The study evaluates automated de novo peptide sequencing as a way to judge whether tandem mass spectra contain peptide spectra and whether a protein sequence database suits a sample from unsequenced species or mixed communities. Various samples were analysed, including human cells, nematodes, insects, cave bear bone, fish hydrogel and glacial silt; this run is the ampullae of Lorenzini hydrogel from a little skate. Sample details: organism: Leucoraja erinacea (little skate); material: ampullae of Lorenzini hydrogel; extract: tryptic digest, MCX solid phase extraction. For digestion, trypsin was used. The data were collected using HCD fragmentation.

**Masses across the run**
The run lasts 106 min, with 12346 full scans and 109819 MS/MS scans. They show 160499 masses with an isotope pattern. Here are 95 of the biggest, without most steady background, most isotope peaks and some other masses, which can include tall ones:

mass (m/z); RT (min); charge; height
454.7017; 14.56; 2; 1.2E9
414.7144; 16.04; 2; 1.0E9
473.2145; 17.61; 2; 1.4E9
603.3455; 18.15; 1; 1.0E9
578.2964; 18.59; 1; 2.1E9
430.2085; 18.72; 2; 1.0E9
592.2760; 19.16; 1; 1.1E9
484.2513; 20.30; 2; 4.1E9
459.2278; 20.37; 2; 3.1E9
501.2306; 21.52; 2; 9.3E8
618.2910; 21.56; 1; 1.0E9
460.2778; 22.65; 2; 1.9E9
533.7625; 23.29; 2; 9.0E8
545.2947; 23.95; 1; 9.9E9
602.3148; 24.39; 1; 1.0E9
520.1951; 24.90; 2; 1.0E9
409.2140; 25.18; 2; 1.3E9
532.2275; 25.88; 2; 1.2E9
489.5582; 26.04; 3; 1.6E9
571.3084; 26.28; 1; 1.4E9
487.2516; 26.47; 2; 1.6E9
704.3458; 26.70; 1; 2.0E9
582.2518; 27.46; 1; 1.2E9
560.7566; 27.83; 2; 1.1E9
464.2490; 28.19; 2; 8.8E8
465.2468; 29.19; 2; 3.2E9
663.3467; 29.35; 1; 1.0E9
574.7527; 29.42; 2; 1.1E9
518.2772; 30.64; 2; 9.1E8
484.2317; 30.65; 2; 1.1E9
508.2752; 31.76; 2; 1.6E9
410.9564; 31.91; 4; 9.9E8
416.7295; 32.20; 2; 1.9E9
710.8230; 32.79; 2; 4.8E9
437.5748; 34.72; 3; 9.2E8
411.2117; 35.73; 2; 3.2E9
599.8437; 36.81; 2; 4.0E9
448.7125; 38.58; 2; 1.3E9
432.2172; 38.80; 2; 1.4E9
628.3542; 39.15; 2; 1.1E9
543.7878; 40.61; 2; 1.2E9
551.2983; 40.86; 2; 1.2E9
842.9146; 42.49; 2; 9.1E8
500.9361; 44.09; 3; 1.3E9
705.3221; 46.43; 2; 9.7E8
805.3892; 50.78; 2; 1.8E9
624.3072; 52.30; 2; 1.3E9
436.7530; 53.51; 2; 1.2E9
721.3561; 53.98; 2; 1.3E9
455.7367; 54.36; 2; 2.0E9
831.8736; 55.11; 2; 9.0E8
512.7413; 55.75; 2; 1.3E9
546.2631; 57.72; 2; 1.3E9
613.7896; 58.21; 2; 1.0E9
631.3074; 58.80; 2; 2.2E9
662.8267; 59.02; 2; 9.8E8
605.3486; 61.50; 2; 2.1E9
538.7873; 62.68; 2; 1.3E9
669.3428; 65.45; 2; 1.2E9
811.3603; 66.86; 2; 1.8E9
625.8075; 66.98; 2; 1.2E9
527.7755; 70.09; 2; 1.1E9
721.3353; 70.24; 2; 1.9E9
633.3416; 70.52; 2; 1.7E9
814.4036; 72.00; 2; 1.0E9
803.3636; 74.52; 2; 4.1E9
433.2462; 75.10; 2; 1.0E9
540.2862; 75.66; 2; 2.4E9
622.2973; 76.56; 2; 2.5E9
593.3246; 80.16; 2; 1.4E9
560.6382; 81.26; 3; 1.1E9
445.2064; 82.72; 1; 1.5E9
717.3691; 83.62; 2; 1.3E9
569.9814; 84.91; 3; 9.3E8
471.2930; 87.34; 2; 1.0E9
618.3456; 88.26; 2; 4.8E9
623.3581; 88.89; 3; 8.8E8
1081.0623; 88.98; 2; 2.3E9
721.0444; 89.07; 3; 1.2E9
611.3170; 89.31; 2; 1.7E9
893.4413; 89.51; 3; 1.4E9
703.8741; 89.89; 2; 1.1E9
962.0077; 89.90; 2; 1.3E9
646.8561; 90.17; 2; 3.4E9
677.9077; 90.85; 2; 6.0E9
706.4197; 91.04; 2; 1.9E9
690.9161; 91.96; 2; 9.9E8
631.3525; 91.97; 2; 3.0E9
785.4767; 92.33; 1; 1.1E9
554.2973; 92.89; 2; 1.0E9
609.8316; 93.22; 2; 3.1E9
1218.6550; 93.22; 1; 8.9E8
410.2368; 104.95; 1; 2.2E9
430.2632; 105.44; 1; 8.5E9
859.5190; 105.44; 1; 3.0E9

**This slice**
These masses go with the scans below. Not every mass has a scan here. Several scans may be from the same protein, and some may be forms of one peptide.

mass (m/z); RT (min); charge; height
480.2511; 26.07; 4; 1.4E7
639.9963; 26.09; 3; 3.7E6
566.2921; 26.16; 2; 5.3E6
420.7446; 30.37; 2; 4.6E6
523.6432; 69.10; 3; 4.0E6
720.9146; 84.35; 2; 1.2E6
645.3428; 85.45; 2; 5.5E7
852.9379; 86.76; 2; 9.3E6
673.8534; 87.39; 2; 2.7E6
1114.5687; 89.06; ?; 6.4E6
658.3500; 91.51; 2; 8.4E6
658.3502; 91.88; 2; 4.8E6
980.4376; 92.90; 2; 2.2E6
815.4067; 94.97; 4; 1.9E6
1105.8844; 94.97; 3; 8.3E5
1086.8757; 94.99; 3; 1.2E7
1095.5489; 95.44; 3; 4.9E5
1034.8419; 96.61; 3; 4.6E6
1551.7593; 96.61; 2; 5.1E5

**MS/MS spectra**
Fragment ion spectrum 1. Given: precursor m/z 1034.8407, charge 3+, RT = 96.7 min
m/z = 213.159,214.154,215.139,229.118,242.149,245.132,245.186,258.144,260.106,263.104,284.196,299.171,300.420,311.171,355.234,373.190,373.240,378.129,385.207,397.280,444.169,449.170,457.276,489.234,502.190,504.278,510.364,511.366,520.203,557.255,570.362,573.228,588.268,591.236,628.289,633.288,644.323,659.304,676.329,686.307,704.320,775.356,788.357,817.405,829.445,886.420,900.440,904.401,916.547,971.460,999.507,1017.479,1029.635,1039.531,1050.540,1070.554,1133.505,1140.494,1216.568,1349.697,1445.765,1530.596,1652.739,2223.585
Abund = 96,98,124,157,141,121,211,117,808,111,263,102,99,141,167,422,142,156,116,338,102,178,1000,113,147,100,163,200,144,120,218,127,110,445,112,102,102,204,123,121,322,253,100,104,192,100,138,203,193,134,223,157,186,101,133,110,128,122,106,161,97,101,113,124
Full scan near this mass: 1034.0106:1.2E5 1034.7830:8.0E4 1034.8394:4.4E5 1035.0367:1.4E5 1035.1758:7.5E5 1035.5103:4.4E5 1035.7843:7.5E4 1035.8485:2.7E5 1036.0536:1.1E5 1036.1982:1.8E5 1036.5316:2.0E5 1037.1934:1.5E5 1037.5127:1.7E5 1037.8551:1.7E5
Peak assignments: 245.19 -> y2 +LL, 373.24 -> y3 +Q, 504.28 -> y4 +M, 520.20 -> b5, 591.24 -> b6 +A, 704.32 -> b7 +I, 775.36 -> b8 +A, 904.40 -> b9 +E, 1017.48 -> b10 +L, 355.23 -> y3-H2O, 502.19 -> b5-H2O, 573.23 -> b6-H2O, 686.31 -> b7-H2O, 676.33 -> a7, 373.19 -> internal IMQ, 378.13 -> internal FDD, 385.21 -> internal AIAE
Ranking:
* AAFDDAIAELDTLSEESYKDSTLIMQLL	fairly confident, 90%

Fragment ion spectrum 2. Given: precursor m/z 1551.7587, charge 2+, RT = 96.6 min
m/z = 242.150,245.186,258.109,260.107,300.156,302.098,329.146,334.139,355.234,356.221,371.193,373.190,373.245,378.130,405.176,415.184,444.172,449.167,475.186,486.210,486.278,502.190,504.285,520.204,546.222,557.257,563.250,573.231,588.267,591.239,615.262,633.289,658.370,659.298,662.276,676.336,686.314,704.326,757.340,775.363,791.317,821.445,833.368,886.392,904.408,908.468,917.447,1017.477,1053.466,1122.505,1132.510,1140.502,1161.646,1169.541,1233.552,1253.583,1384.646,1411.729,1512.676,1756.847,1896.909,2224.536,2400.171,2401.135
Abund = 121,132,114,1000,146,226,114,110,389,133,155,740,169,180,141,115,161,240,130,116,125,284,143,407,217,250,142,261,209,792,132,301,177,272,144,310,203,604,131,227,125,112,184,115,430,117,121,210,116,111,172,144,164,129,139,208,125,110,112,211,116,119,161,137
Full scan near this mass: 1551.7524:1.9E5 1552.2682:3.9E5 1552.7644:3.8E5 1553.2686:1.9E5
Same neutral mass as scan 1, in a different charge state and at about the same time. Recurring here: that scan's b6, b7, b8, b9, b10, y2, y3 and y4.
Peak assignments: 245.19 -> y2 +LL, 373.25 -> y3 +Q, 504.29 -> y4 +M, 1161.65 -> y10, 1411.73 -> y12 +SY, 1756.85 -> y15 +SEE, 405.18 -> b4, 520.20 -> b5 +D, 591.24 -> b6 +A, 704.33 -> b7 +I, 775.36 -> b8 +A, 904.41 -> b9 +E, 1017.48 -> b10 +L, 1132.51 -> b11 +D, 1233.55 -> b12 +T, 355.23 -> y3-H2O, 356.22 -> y3-NH3, 502.19 -> b5-H2O, 573.23 -> b6-H2O, 686.31 -> b7-H2O, 757.34 -> b8-H2O, 886.39 -> b9-H2O, 300.16 -> internal DAI, 302.10 -> internal DDA, 334.14 -> internal AFD, 371.19 -> internal DAIA, 373.19 -> internal IMQ, 378.13 -> internal FDD, 415.18 -> internal DDAI, 449.17 -> internal AFDD
Ranking:
* AAFDDAIAELDTLSEESYKDSTLIMQLL	confident, 99%

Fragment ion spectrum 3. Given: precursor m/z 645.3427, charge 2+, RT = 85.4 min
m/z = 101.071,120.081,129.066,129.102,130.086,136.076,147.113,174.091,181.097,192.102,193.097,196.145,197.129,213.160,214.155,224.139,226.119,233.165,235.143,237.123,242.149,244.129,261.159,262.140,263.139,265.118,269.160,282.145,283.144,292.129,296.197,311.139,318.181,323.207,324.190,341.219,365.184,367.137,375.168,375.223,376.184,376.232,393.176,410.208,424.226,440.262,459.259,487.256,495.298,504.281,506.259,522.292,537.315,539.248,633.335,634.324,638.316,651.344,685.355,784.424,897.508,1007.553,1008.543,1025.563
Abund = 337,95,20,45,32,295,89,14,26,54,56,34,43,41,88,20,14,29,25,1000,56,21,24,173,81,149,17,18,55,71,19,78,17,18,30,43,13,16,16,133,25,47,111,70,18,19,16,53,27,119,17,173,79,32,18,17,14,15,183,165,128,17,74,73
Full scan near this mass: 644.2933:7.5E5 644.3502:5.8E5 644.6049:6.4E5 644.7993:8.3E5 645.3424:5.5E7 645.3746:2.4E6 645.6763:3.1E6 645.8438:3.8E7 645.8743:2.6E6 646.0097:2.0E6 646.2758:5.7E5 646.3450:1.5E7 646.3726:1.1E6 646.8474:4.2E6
Peak assignments: 147.11 -> y1 +K, 262.14 -> y2 +D, 375.22 -> y3 +L, 522.29 -> y4 +F, 685.36 -> y5 +Y, 784.42 -> y6 +V, 897.51 -> y7 +L, 1025.56 -> y8 +Q, 265.12 -> b2 +TY, 393.18 -> b3 +Q, 506.26 -> b4 +L, 129.10 -> y1-H2O, 130.09 -> y1-NH3, 244.13 -> y2-H2O, 504.28 -> y4-H2O, 1007.55 -> y8-H2O, 1008.54 -> y8-NH3, 375.17 -> b3-H2O, 237.12 -> a2, 365.18 -> a3, 213.16 -> internal LV, 214.16 -> internal QL-CO, 233.17 -> internal FL-CO, 235.14 -> internal VY-CO, 242.15 -> internal QL, 261.16 -> internal FL, 263.14 -> internal VY, 283.14 -> internal YF-CO, 292.13 -> internal YQ, 311.14 -> internal YF, 341.22 -> internal QLV, 376.18 -> internal FLD, 410.21 -> internal VYF, 424.23 -> internal YFL, 539.25 -> internal YFLD, 101.07 -> imm Q, 120.08 -> imm F, 136.08 -> imm Y
Ranking:
* TYQLVYFLDK	confident, 99%

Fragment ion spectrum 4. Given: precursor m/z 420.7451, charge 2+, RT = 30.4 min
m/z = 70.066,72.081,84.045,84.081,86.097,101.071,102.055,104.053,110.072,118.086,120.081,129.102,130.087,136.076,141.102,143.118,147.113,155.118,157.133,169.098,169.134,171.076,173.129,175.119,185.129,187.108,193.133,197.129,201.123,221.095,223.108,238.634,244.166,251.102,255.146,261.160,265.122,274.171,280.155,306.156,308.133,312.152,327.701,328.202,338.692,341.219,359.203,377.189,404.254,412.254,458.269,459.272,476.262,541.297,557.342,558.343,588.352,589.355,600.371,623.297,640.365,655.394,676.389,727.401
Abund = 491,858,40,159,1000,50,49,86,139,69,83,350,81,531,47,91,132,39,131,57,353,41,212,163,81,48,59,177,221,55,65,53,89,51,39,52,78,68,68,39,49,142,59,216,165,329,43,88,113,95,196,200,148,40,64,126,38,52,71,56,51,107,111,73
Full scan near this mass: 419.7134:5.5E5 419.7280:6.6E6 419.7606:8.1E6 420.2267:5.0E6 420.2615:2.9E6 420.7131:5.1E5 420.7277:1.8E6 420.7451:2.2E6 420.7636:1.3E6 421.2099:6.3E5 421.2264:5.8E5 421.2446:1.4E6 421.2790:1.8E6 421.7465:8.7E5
Peak assignments: 147.11 -> y1 +K, 244.17 -> y2 +P, 341.22 -> y3 +P, 412.25 -> y4 +A, 541.30 -> y5 +E, 640.37 -> y6 +V, 727.40 -> y7 +S, 201.12 -> b2 +LS, 129.10 -> y1-H2O, 130.09 -> y1-NH3, 173.13 -> a2, 141.10 -> internal AP-CO, 169.10 -> internal AP, 187.11 -> internal SV, 70.07 -> imm P, 72.08 -> imm V, 84.05 -> imm E-H2O, 84.08 -> imm K-NH3, 86.10 -> imm L/I, 102.06 -> imm E
Ranking:
* LSVEAPPK	confident, 99%

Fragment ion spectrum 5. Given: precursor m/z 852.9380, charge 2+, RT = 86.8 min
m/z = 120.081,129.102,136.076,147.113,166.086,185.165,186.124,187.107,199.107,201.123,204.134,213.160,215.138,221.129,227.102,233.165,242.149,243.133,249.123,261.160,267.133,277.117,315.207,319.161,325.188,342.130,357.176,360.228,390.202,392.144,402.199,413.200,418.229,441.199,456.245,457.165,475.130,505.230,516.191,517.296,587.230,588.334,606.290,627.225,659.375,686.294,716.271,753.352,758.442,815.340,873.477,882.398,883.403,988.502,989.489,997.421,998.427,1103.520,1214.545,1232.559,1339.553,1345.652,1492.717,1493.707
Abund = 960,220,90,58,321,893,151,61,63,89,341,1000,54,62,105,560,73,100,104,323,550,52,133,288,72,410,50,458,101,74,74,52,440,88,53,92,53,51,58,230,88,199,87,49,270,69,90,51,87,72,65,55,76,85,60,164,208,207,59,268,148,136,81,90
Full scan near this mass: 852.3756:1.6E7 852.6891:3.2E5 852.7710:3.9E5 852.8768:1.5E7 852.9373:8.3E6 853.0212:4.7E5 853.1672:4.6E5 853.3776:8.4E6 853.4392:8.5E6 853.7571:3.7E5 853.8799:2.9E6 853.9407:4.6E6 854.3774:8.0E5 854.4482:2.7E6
Peak assignments: no ion series assigned
Ranking: unassigned

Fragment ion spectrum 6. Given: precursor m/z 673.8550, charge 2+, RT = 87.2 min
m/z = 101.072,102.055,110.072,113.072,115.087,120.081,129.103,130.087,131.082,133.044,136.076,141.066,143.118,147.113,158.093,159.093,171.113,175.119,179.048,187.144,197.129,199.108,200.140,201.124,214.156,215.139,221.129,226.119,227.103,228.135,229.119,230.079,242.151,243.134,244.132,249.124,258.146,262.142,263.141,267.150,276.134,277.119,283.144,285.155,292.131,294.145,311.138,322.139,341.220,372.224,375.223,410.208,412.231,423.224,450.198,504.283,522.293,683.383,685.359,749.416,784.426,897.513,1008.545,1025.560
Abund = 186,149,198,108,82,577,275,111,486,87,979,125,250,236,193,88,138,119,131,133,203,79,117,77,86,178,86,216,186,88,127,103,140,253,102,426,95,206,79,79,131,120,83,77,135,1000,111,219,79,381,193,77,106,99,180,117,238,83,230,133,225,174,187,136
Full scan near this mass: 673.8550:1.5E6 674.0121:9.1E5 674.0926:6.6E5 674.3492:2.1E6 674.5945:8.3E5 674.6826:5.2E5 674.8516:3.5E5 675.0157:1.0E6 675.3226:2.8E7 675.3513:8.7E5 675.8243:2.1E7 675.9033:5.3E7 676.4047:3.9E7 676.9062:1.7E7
Compared with scan 3, the neutral mass is about 57.02 Da heavier. Recurring here: that scan's y1, y2, y3, y4, y5, y6, y7 and y8. Shifted by that mass: scan 3's b2 to 322.14, b3 to 450.20.
Peak assignments: 147.11 -> y1 +K, 262.14 -> y2 +D, 375.22 -> y3 +L, 522.29 -> y4 +F, 685.36 -> y5 +Y, 784.43 -> y6 +V, 897.51 -> y7 +L, 1025.56 -> y8 +Q, 322.14 -> b2 +[Carbamidomethyl]-TY, 450.20 -> b3 +Q, 129.10 -> y1-H2O, 130.09 -> y1-NH3, 244.13 -> y2-H2O, 504.28 -> y4-H2O, 1008.55 -> y8-NH3, 131.08 -> a1, 294.15 -> a2, 201.12 -> internal LD-CO, 214.16 -> internal QL-CO, 229.12 -> internal LD, 242.15 -> internal QL, 263.14 -> internal VY, 283.14 -> internal YF-CO, 292.13 -> internal YQ, 311.14 -> internal YF, 341.22 -> internal QLV, 410.21 -> internal VYF, 101.07 -> imm Q, 120.08 -> imm F, 136.08 -> imm Y
Ranking:
* [Carbamidomethyl]-TYQLVYFLDK	leaning, 65%

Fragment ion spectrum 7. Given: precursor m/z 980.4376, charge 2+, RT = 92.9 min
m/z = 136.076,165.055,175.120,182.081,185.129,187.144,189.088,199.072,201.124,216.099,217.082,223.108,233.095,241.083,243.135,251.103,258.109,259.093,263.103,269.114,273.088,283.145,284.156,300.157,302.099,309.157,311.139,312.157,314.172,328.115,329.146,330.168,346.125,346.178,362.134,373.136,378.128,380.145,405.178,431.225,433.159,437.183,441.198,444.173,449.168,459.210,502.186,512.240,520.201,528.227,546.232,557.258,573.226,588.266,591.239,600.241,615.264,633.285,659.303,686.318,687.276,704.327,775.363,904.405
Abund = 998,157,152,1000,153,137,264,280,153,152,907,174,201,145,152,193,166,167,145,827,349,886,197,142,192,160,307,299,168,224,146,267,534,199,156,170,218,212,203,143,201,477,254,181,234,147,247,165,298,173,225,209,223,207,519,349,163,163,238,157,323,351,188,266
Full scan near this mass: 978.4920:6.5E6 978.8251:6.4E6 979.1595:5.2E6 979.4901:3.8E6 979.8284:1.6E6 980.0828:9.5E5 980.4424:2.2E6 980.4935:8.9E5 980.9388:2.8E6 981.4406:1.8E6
Against scan 1, the neutral mass is about 1142.64 Da lighter. Shared peaks include that scan's b5, b6, b7, b8 and b9.
Peak assignments: 182.08 -> y1 +Y, 269.11 -> y2 +S, 405.18 -> b4, 520.20 -> b5 +D, 591.24 -> b6 +A, 704.33 -> b7 +I, 775.36 -> b8 +A, 904.41 -> b9 +E, 251.10 -> y2-H2O, 380.15 -> y3-H2O, 573.23 -> b6-H2O, 686.32 -> b7-H2O, 300.16 -> internal DAI, 302.10 -> internal DDA, 312.16 -> internal LDT-H2O, 314.17 -> internal IAE, 328.12 -> internal SEE-H2O, 330.17 -> internal LDT, 346.13 -> internal SEE, 378.13 -> internal FDD, 433.16 -> internal SEES, 449.17 -> internal AFDD, 459.21 -> internal ELDT, 136.08 -> imm Y
Ranking:
* AAFDDAIAELDTLSEESY	fairly confident, 90%

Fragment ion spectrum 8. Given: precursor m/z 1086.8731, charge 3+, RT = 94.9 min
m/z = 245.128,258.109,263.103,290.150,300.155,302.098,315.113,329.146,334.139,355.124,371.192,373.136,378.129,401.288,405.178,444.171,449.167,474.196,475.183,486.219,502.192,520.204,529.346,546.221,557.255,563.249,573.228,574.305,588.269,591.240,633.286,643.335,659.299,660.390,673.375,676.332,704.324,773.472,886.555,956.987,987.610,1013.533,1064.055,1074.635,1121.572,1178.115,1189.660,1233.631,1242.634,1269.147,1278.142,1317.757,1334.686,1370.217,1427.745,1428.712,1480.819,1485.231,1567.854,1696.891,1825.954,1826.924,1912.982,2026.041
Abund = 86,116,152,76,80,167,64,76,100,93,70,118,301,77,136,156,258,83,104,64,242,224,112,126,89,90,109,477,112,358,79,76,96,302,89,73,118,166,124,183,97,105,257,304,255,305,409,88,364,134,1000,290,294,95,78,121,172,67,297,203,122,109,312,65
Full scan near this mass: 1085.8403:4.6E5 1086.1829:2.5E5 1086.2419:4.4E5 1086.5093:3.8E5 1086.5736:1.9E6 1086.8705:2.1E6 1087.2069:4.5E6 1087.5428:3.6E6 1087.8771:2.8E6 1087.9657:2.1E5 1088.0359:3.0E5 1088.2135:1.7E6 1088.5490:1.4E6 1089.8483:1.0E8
Against scan 2, the neutral mass is about 156.09 Da heavier. Recurring here: scan 2's b4, b5, b6 and b7. Moved by the same mass: that scan's y2 to 401.29 (y3 here), y3 to 529.35 (y4 here), y4 to 660.39 (y5 here), y10 to 1317.76 (y11 here), y12 to 1567.85 (y13 here).
Peak assignments: 401.29 -> y3 +LLR, 529.35 -> y4 +Q, 660.39 -> y5 +M, 773.47 -> y6 +I, 886.56 -> y7 +L, 987.61 -> y8 +T, 1074.64 -> y9 +S, 1189.66 -> y10 +D, 1317.76 -> y11 +K, 1480.82 -> y12 +Y, 1567.85 -> y13 +S, 1696.89 -> y14 +E, 1825.95 -> y15 +E, 1912.98 -> y16 +S, 956.99 -> y16++, 2026.04 -> y17 +L, 1013.53 -> y17++, 1064.06 -> y18++ +T, 1121.57 -> y19++ +D, 1178.12 -> y20++ +L, 1242.63 -> y21++ +E, 1278.14 -> y22++ +A, 1334.69 -> y23++ +I, 1370.22 -> y24++ +A, 1485.23 -> y26++ +DD, 290.15 -> b3 +AAF, 405.18 -> b4 +D, 520.20 -> b5 +D, 591.24 -> b6 +A, 704.32 -> b7 +I, 1233.63 -> y21-H2O++, 1269.15 -> y22-H2O++, 502.19 -> b5-H2O, 573.23 -> b6-H2O, 563.25 -> a6, 676.33 -> a7, 263.10 -> internal FD, 300.16 -> internal DAI, 302.10 -> internal DDA, 334.14 -> internal AFD, 371.19 -> internal DAIA, 378.13 -> internal FDD, 449.17 -> internal AFDD
Ranking:
* AAFDDAIAELDTLSEESYKDSTLIMQLLR	confident, 99%

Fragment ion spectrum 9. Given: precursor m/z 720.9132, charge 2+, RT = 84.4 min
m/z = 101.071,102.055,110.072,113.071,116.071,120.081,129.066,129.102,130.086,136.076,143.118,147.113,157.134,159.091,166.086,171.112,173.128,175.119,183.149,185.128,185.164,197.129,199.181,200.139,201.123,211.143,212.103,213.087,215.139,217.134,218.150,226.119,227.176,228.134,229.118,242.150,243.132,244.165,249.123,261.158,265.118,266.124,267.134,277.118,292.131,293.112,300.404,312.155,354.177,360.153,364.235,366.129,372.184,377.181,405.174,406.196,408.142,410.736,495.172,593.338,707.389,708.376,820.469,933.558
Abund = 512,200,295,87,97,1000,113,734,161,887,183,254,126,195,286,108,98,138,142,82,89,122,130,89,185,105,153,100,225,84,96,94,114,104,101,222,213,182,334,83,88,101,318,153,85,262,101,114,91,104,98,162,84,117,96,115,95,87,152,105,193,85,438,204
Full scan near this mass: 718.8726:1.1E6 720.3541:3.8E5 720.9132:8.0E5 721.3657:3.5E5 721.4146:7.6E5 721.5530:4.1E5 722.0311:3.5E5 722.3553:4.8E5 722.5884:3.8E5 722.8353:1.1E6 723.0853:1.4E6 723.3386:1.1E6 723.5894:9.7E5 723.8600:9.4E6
Peak assignments: 166.09 -> y1 +F, 267.13 -> y2 +T, 227.18 -> b2 +LI, 364.24 -> b3 +H, 593.34 -> b5 +QT, 707.39 -> b6 +N, 820.47 -> b7 +L, 410.74 -> b7++, 933.56 -> b8 +I, 249.12 -> y2-H2O, 377.18 -> y3-H2O, 199.18 -> a2, 101.07 -> imm Q, 110.07 -> imm H, 120.08 -> imm F
Ranking:
* LIHQTNLILQTF	confident, 99%

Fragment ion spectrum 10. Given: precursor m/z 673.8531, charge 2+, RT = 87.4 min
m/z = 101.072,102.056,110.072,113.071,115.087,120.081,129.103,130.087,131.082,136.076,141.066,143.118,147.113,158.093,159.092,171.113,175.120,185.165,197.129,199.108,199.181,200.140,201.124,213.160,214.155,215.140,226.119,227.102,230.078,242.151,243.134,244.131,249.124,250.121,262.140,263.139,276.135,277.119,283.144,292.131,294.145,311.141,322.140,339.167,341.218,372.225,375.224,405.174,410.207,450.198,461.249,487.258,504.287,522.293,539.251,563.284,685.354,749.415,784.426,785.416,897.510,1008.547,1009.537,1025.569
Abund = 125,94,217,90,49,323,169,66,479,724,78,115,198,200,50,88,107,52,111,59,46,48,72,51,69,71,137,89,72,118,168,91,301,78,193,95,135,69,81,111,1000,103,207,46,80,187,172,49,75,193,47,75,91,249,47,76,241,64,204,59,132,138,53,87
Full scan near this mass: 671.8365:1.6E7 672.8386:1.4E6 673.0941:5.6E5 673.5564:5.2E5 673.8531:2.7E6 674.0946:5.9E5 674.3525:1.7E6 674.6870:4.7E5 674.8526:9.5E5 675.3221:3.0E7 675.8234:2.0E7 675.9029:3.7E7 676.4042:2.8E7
Compared with scan 3, the neutral mass is about 57.02 Da heavier. The peaks in common include scan 3's y1, y2, y3, y4, y5, y6, y7 and y8. Moved by the same mass: scan 3's b2 to 322.14, b3 to 450.20, b4 to 563.28.
Peak assignments: 147.11 -> y1 +K, 262.14 -> y2 +D, 375.22 -> y3 +L, 522.29 -> y4 +F, 685.35 -> y5 +Y, 784.43 -> y6 +V, 897.51 -> y7 +L, 1025.57 -> y8 +Q, 322.14 -> b2 +[Carbamidomethyl]-TY, 450.20 -> b3 +Q, 563.28 -> b4 +L, 129.10 -> y1-H2O, 130.09 -> y1-NH3, 244.13 -> y2-H2O, 504.29 -> y4-H2O, 1008.55 -> y8-NH3, 131.08 -> a1, 294.15 -> a2, 185.17 -> internal LV-CO, 213.16 -> internal LV, 214.16 -> internal QL-CO, 242.15 -> internal QL, 263.14 -> internal VY, 283.14 -> internal YF-CO, 292.13 -> internal YQ, 311.14 -> internal YF, 341.22 -> internal QLV, 410.21 -> internal VYF, 539.25 -> internal YFLD, 101.07 -> imm Q, 120.08 -> imm F, 136.08 -> imm Y
Ranking:
* [Carbamidomethyl]-TYQLVYFLDK	leaning, 70%

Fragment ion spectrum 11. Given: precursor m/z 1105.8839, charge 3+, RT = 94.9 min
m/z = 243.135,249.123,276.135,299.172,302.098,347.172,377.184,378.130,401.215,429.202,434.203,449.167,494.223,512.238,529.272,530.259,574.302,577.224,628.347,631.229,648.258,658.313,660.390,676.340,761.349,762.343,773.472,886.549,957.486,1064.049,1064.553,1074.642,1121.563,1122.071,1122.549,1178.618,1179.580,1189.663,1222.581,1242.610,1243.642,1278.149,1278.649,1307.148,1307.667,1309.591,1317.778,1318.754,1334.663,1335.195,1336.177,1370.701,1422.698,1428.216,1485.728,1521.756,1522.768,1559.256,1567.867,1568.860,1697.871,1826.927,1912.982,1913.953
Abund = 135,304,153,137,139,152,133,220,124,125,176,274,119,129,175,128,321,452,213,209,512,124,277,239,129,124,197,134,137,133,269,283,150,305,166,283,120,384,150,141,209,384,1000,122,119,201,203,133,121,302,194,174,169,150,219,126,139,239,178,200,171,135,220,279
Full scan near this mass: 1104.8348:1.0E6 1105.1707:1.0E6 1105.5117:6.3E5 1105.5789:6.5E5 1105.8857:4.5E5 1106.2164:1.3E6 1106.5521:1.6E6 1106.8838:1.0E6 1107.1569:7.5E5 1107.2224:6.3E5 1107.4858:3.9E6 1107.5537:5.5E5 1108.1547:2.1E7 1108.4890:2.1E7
Relative to scan 8, the neutral mass is about 57.03 Da heavier. Shared peaks include scan 8's y10, y11, y13, y16, y18++, y19++, y21++ and y22++. Shifted by that mass: that scan's b5 to 577.22, b6 to 648.26, b7 to 761.35.
Peak assignments: 660.39 -> y5, 773.47 -> y6 +I, 886.55 -> y7 +L, 1074.64 -> y9 +ST, 1189.66 -> y10 +D, 1317.78 -> y11 +K, 1567.87 -> y13 +SY, 1912.98 -> y16 +SEE, 1064.05 -> y18++ +TL, 1121.56 -> y19++ +D, 1242.61 -> y21++ +EL, 1278.15 -> y22++ +A, 347.17 -> b3 +[Carbamidomethyl]-AAF, 577.22 -> b5 +DD, 648.26 -> b6 +A, 761.35 -> b7 +I, 302.10 -> internal DDA, 378.13 -> internal FDD, 449.17 -> internal AFDD, 494.22 -> internal SYKD, 1064.55 -> y18++ M+1, 1122.07 -> y19++ M+1, 1278.65 -> y22++ M+1, 1568.86 -> y13 M+1
Ranking:
* [Carbamidomethyl]-AAFDDAIAELDTLSEESYKDSTLIMQLLR	leaning, 75%

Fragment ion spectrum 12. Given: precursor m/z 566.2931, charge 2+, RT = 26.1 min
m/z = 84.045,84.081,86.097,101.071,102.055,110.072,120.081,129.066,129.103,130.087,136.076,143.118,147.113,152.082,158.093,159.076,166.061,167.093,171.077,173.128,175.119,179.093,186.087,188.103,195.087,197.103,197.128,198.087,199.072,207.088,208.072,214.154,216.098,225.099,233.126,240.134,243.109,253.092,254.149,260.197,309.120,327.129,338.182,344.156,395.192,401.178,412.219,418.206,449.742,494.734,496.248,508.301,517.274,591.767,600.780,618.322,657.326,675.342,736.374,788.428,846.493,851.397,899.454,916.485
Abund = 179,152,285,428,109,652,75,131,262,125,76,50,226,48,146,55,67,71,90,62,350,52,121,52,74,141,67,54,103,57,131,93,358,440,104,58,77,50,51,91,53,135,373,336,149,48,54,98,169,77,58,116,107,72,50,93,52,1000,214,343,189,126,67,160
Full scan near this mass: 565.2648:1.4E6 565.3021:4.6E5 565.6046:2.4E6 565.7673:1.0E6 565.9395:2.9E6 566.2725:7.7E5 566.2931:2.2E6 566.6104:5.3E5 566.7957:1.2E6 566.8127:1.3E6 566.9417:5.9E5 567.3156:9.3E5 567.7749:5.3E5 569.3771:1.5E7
Peak assignments: no ion series assigned
Ranking: no peptide assigned

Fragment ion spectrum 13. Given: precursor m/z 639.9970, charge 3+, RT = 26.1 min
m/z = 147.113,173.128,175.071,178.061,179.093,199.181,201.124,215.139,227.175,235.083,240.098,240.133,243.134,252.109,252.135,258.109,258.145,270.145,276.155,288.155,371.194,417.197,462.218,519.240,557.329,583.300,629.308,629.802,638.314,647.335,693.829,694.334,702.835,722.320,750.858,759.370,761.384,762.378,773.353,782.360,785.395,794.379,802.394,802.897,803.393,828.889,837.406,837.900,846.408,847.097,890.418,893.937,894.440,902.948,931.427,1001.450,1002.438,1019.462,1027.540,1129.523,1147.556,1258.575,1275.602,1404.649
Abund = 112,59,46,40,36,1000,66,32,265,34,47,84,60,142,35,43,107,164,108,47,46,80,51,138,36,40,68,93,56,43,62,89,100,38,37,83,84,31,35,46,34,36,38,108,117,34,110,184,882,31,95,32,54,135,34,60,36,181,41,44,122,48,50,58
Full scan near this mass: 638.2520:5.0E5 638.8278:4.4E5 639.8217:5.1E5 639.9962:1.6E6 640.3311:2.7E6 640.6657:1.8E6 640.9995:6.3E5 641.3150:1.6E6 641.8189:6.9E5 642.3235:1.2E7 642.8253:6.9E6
Peak assignments: 147.11 -> y1 +K, 462.22 -> y4 +AED, 519.24 -> y5 +G, 647.34 -> y6 +K, 761.38 -> y7 +N, 890.42 -> y8 +E, 1019.46 -> y9 +E, 1147.56 -> y10 +K, 1275.60 -> y11 +Q, 638.31 -> y11++, 1404.65 -> y12 +E, 702.84 -> y12++, 759.37 -> y13++ +I, 802.90 -> y14++ +S, 846.41 -> y15++ +S, 902.95 -> y16++ +I, 227.18 -> b2 +II, 1001.45 -> y9-H2O, 1002.44 -> y9-NH3, 1258.58 -> y11-NH3, 629.31 -> y11-H2O++, 629.80 -> y11-NH3++, 693.83 -> y12-H2O++, 750.86 -> y13-NH3++, 794.38 -> y14-NH3++, 837.41 -> y15-H2O++, 837.90 -> y15-NH3++, 893.94 -> y16-H2O++, 894.44 -> y16-NH3++, 199.18 -> a2, 173.13 -> internal IS-CO, 175.07 -> internal SS, 201.12 -> internal IS, 215.14 -> internal IE-CO, 240.10 -> internal EQ-H2O, 240.13 -> internal KE-H2O, 243.13 -> internal IE, 258.11 -> internal EQ, 258.15 -> internal KE, 270.15 -> internal ISS-H2O, 288.16 -> internal ISS, 371.19 -> internal IEQ, 417.20 -> internal SSIE, 694.33 -> y12-H2O++ M+1, 803.39 -> y14++ M+1
Ranking:
* IISSIEQKEENKGAEDK	fairly confident, 95%
* IISSIEQKEENKGADEK	doubtful, 5%

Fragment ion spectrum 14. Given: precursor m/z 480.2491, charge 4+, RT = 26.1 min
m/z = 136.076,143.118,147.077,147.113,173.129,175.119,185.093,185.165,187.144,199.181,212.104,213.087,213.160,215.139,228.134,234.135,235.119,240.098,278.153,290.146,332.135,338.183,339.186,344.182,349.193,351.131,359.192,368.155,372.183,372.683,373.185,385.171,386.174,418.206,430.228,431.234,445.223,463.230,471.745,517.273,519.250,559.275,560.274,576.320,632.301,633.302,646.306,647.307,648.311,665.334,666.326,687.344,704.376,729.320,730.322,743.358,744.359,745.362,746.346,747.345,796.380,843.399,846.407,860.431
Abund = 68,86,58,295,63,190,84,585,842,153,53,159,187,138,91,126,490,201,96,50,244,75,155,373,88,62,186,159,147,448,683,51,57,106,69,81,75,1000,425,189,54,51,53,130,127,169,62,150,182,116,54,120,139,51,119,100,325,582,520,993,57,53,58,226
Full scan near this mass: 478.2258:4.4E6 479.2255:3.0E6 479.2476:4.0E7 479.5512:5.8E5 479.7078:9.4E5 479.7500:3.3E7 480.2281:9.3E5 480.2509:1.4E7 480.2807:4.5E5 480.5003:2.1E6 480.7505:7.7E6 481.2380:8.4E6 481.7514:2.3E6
Peak assignments: no ion series assigned
Ranking: none found

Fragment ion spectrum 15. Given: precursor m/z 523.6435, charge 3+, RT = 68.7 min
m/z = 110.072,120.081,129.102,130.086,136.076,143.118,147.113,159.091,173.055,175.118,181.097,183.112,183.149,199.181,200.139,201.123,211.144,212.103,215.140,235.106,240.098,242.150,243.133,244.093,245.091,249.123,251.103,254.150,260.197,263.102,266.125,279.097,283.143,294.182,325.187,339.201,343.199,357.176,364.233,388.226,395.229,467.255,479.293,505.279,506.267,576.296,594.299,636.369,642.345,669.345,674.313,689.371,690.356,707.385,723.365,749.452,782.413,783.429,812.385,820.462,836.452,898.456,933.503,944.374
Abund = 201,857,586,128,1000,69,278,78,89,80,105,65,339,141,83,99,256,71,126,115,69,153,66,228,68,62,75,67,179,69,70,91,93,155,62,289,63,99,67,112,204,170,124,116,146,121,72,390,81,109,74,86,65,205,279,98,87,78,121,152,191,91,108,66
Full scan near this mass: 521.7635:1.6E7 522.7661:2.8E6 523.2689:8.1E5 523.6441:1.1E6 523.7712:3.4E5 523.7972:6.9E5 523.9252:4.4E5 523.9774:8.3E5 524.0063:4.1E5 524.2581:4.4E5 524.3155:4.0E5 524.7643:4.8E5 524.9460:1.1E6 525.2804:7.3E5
Against scan 9, this peptide measures about 128.10 Da heavier. The peaks in common include that scan's b3, b6 and b7. Moved by the same mass: that scan's y1 to 294.18 (y2 here), y2 to 395.23 (y3 here).
Peak assignments: 147.11 -> y1 +K, 294.18 -> y2 +F, 395.23 -> y3 +T, 636.37 -> y5 +LQ, 749.45 -> y6 +I, 364.23 -> b3 +LIH, 707.39 -> b6 +QTN, 820.46 -> b7 +L, 129.10 -> y1-H2O, 130.09 -> y1-NH3, 505.28 -> y4-H2O, 506.27 -> y4-NH3, 689.37 -> b6-H2O, 690.36 -> b6-NH3, 199.18 -> a2, 325.19 -> internal LQT-H2O, 343.20 -> internal LQT, 110.07 -> imm H, 120.08 -> imm F
Ranking:
* LIHQTNLILQTFK	confident, 99%

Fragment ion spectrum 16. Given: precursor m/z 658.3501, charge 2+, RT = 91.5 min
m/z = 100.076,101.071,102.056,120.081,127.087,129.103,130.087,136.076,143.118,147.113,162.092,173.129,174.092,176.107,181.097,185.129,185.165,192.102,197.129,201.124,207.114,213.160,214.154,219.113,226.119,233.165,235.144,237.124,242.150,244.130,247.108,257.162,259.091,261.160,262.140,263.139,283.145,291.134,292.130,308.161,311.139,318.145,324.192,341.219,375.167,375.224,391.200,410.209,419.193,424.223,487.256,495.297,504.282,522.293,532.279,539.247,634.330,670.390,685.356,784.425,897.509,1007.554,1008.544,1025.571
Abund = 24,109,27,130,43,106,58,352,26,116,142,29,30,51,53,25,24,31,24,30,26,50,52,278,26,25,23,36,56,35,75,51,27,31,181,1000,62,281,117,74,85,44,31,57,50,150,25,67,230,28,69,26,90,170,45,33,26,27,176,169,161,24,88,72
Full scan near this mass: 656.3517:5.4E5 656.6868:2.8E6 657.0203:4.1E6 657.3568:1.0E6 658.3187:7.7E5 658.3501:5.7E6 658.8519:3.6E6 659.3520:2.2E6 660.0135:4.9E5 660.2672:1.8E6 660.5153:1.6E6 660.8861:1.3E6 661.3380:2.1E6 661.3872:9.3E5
Compared with scan 3, this peptide measures about 26.01 Da heavier. Recurring here: scan 3's y1, y2, y3, y4, y5, y6, y7 and y8. Moved by the same mass: that scan's b2 to 291.13, b3 to 419.19, b4 to 532.28.
Peak assignments: 147.11 -> y1 +K, 262.14 -> y2 +D, 375.22 -> y3 +L, 522.29 -> y4 +F, 685.36 -> y5 +Y, 784.43 -> y6 +V, 897.51 -> y7 +L, 1025.57 -> y8 +Q, 291.13 -> b2 +[Delta:H(2)C(2)]-TY, 419.19 -> b3 +Q, 532.28 -> b4 +L, 129.10 -> y1-H2O, 130.09 -> y1-NH3, 244.13 -> y2-H2O, 504.28 -> y4-H2O, 1007.55 -> y8-H2O, 1008.54 -> y8-NH3, 100.08 -> a1, 263.14 -> a2, 391.20 -> a3, 185.17 -> internal LV-CO, 213.16 -> internal LV, 214.15 -> internal QL-CO, 233.17 -> internal FL-CO, 242.15 -> internal QL, 261.16 -> internal FL, 283.15 -> internal YF-CO, 292.13 -> internal YQ, 311.14 -> internal YF, 341.22 -> internal QLV, 410.21 -> internal VYF, 424.22 -> internal YFL, 101.07 -> imm Q, 120.08 -> imm F, 136.08 -> imm Y
Ranking:
* [Delta:H(2)C(2)]-TYQLVYFLDK	leaning, 80%

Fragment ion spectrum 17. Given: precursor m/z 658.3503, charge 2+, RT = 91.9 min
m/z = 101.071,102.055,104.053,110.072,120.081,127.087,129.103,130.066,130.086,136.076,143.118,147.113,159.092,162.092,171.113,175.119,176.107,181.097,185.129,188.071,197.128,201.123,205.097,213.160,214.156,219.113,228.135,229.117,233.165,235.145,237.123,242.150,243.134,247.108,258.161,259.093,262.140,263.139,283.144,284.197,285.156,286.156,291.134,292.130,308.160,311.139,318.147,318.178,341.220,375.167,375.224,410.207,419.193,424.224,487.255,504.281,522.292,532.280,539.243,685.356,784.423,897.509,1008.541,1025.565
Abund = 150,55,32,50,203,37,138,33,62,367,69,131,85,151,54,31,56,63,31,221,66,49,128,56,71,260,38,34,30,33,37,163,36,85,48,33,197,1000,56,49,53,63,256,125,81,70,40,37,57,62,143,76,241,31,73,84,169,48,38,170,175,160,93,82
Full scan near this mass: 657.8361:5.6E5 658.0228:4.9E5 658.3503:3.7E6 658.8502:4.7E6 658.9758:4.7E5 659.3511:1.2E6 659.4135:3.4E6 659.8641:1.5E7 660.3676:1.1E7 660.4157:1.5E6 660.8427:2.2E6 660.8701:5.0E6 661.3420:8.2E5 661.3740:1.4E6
Relative to scan 3, the neutral mass is about 26.02 Da heavier. Shared peaks include scan 3's y1, y2, y3, y4, y5, y6, y7 and y8. Moved by the same mass: that scan's b2 to 291.13, b3 to 419.19, b4 to 532.28.
Peak assignments: 147.11 -> y1 +K, 262.14 -> y2 +D, 375.22 -> y3 +L, 522.29 -> y4 +F, 685.36 -> y5 +Y, 784.42 -> y6 +V, 897.51 -> y7 +L, 1025.57 -> y8 +Q, 291.13 -> b2 +[Delta:H(2)C(2)]-TY, 419.19 -> b3 +Q, 532.28 -> b4 +L, 129.10 -> y1-H2O, 130.09 -> y1-NH3, 504.28 -> y4-H2O, 1008.54 -> y8-NH3, 263.14 -> a2, 201.12 -> internal LD-CO, 213.16 -> internal LV, 214.16 -> internal QL-CO, 229.12 -> internal LD, 242.15 -> internal QL, 283.14 -> internal YF-CO, 292.13 -> internal YQ, 311.14 -> internal YF, 341.22 -> internal QLV, 410.21 -> internal VYF, 424.22 -> internal YFL, 101.07 -> imm Q, 120.08 -> imm F, 136.08 -> imm Y
Ranking:
* [Delta:H(2)C(2)]-TYQLVYFLDK	leaning, 80%

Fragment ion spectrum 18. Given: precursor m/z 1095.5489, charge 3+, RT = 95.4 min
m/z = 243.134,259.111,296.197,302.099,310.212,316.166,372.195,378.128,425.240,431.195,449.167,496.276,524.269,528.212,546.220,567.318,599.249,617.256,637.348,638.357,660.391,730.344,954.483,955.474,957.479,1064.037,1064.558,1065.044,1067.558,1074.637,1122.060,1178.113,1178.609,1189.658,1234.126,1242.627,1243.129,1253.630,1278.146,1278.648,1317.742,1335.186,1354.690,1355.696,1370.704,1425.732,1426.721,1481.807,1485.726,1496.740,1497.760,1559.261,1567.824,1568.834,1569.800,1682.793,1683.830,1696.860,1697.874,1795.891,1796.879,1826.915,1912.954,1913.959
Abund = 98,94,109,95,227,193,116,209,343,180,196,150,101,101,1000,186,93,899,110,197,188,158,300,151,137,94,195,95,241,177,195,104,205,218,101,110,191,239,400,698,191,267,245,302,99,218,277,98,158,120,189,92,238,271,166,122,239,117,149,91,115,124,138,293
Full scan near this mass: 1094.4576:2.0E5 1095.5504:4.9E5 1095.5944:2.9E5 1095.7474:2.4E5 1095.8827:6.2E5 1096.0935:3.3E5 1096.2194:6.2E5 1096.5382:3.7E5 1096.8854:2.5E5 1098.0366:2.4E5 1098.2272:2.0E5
Compared with scan 8, the neutral mass is about 26.03 Da heavier. Shared peaks include scan 8's y10, y11, y13, y16, y18++, y20++, y21++ and y22++. Moved by the same mass: scan 8's b4 to 431.20, b5 to 546.22, b6 to 617.26, b7 to 730.34.
Peak assignments: 660.39 -> y5, 1074.64 -> y9, 1189.66 -> y10 +D, 1317.74 -> y11 +K, 1567.82 -> y13 +SY, 1912.95 -> y16 +SEE, 1064.04 -> y18++ +TL, 1178.11 -> y20++ +LD, 1242.63 -> y21++ +E, 1278.15 -> y22++ +A, 316.17 -> b3 +[Delta:H(2)C(2)]-AAF, 431.20 -> b4 +D, 546.22 -> b5 +D, 617.26 -> b6 +A, 730.34 -> b7 +I, 1234.13 -> y21-NH3++, 528.21 -> b5-H2O, 599.25 -> b6-H2O, 302.10 -> internal DDA, 378.13 -> internal FDD, 449.17 -> internal AFDD, 1178.61 -> y20++ M+1, 1243.13 -> y21++ M+1, 1278.65 -> y22++ M+1, 1568.83 -> y13 M+1, 1913.96 -> y16 M+1
Ranking:
* [Delta:H(2)C(2)]-AAFDDAIAELDTLSEESYKDSTLIMQLLR	fairly confident, 85%

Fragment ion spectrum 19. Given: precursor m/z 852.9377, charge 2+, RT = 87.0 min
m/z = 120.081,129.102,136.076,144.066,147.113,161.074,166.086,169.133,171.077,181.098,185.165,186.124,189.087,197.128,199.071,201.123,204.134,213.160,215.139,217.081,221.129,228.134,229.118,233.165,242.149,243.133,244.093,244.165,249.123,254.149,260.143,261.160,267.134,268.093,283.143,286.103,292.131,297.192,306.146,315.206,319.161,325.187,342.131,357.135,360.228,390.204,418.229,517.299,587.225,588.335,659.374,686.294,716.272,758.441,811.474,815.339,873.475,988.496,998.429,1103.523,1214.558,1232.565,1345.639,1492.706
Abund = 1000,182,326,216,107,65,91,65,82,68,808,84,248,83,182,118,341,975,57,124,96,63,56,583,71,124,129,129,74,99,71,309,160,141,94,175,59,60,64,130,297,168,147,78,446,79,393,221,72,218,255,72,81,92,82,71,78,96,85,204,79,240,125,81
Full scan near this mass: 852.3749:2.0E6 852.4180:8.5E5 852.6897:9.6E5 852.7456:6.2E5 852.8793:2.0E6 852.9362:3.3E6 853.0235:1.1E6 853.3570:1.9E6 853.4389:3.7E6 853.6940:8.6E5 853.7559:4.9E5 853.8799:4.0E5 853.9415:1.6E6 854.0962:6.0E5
Peak assignments: no ion series assigned
Ranking: unassigned

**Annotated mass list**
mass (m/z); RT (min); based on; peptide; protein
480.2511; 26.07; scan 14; not assigned; -
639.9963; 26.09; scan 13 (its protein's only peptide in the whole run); IISSIEQKEENKGAEDK; LOW QUALITY PROTEIN: 14-3-3 protein epsilon (A0A1S4EG41) (rests on one peptide)
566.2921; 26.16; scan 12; not assigned; -
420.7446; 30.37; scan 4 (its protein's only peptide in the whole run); LSVEAPPK; IST1 (rests on one peptide)
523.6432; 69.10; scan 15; LIHQTNLILQTFK; PDCD10
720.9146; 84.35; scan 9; LIHQTNLILQTF; PDCD10
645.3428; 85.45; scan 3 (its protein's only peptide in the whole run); TYQLVYFLDK; RNPEP (rests on one peptide)
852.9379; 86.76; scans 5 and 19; not assigned; -
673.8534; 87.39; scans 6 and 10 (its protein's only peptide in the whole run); [Carbamidomethyl]-TYQLVYFLDK (uncertain); RNPEP, if the peptide is right (rests on one peptide)
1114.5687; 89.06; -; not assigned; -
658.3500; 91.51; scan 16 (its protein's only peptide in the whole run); [Delta:H(2)C(2)]-TYQLVYFLDK (uncertain); RNPEP, if the peptide is right (rests on one peptide)
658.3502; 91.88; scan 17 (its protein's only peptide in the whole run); [Delta:H(2)C(2)]-TYQLVYFLDK (uncertain); RNPEP, if the peptide is right (rests on one peptide)
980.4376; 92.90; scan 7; AAFDDAIAELDTLSEESY; YWHAE
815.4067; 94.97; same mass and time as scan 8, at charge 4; AAFDDAIAELDTLSEESYKDSTLIMQLLR; YWHAE
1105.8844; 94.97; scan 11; [Carbamidomethyl]-AAFDDAIAELDTLSEESYKDSTLIMQLLR (uncertain); YWHAE, if the peptide is right
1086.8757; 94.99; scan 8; AAFDDAIAELDTLSEESYKDSTLIMQLLR; YWHAE
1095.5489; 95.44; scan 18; [Delta:H(2)C(2)]-AAFDDAIAELDTLSEESYKDSTLIMQLLR; YWHAE
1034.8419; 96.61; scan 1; AAFDDAIAELDTLSEESYKDSTLIMQLL; YWHAE
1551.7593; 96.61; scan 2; AAFDDAIAELDTLSEESYKDSTLIMQLL; YWHAE

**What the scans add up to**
- Scans 1, 2, 7, 8 and 18: 3 peptides of 14-3-3 protein epsilon (YWHAE, P62258, Homo sapiens). These scans cover residues 197-225 of its 255 residues. Scan 11 may belong here too.
- Scans 9 and 15: 2 peptides of Programmed cell death protein 10 (PDCD10, Q9BUL8, Homo sapiens). These scans cover residues 197-209 of its 212 residues.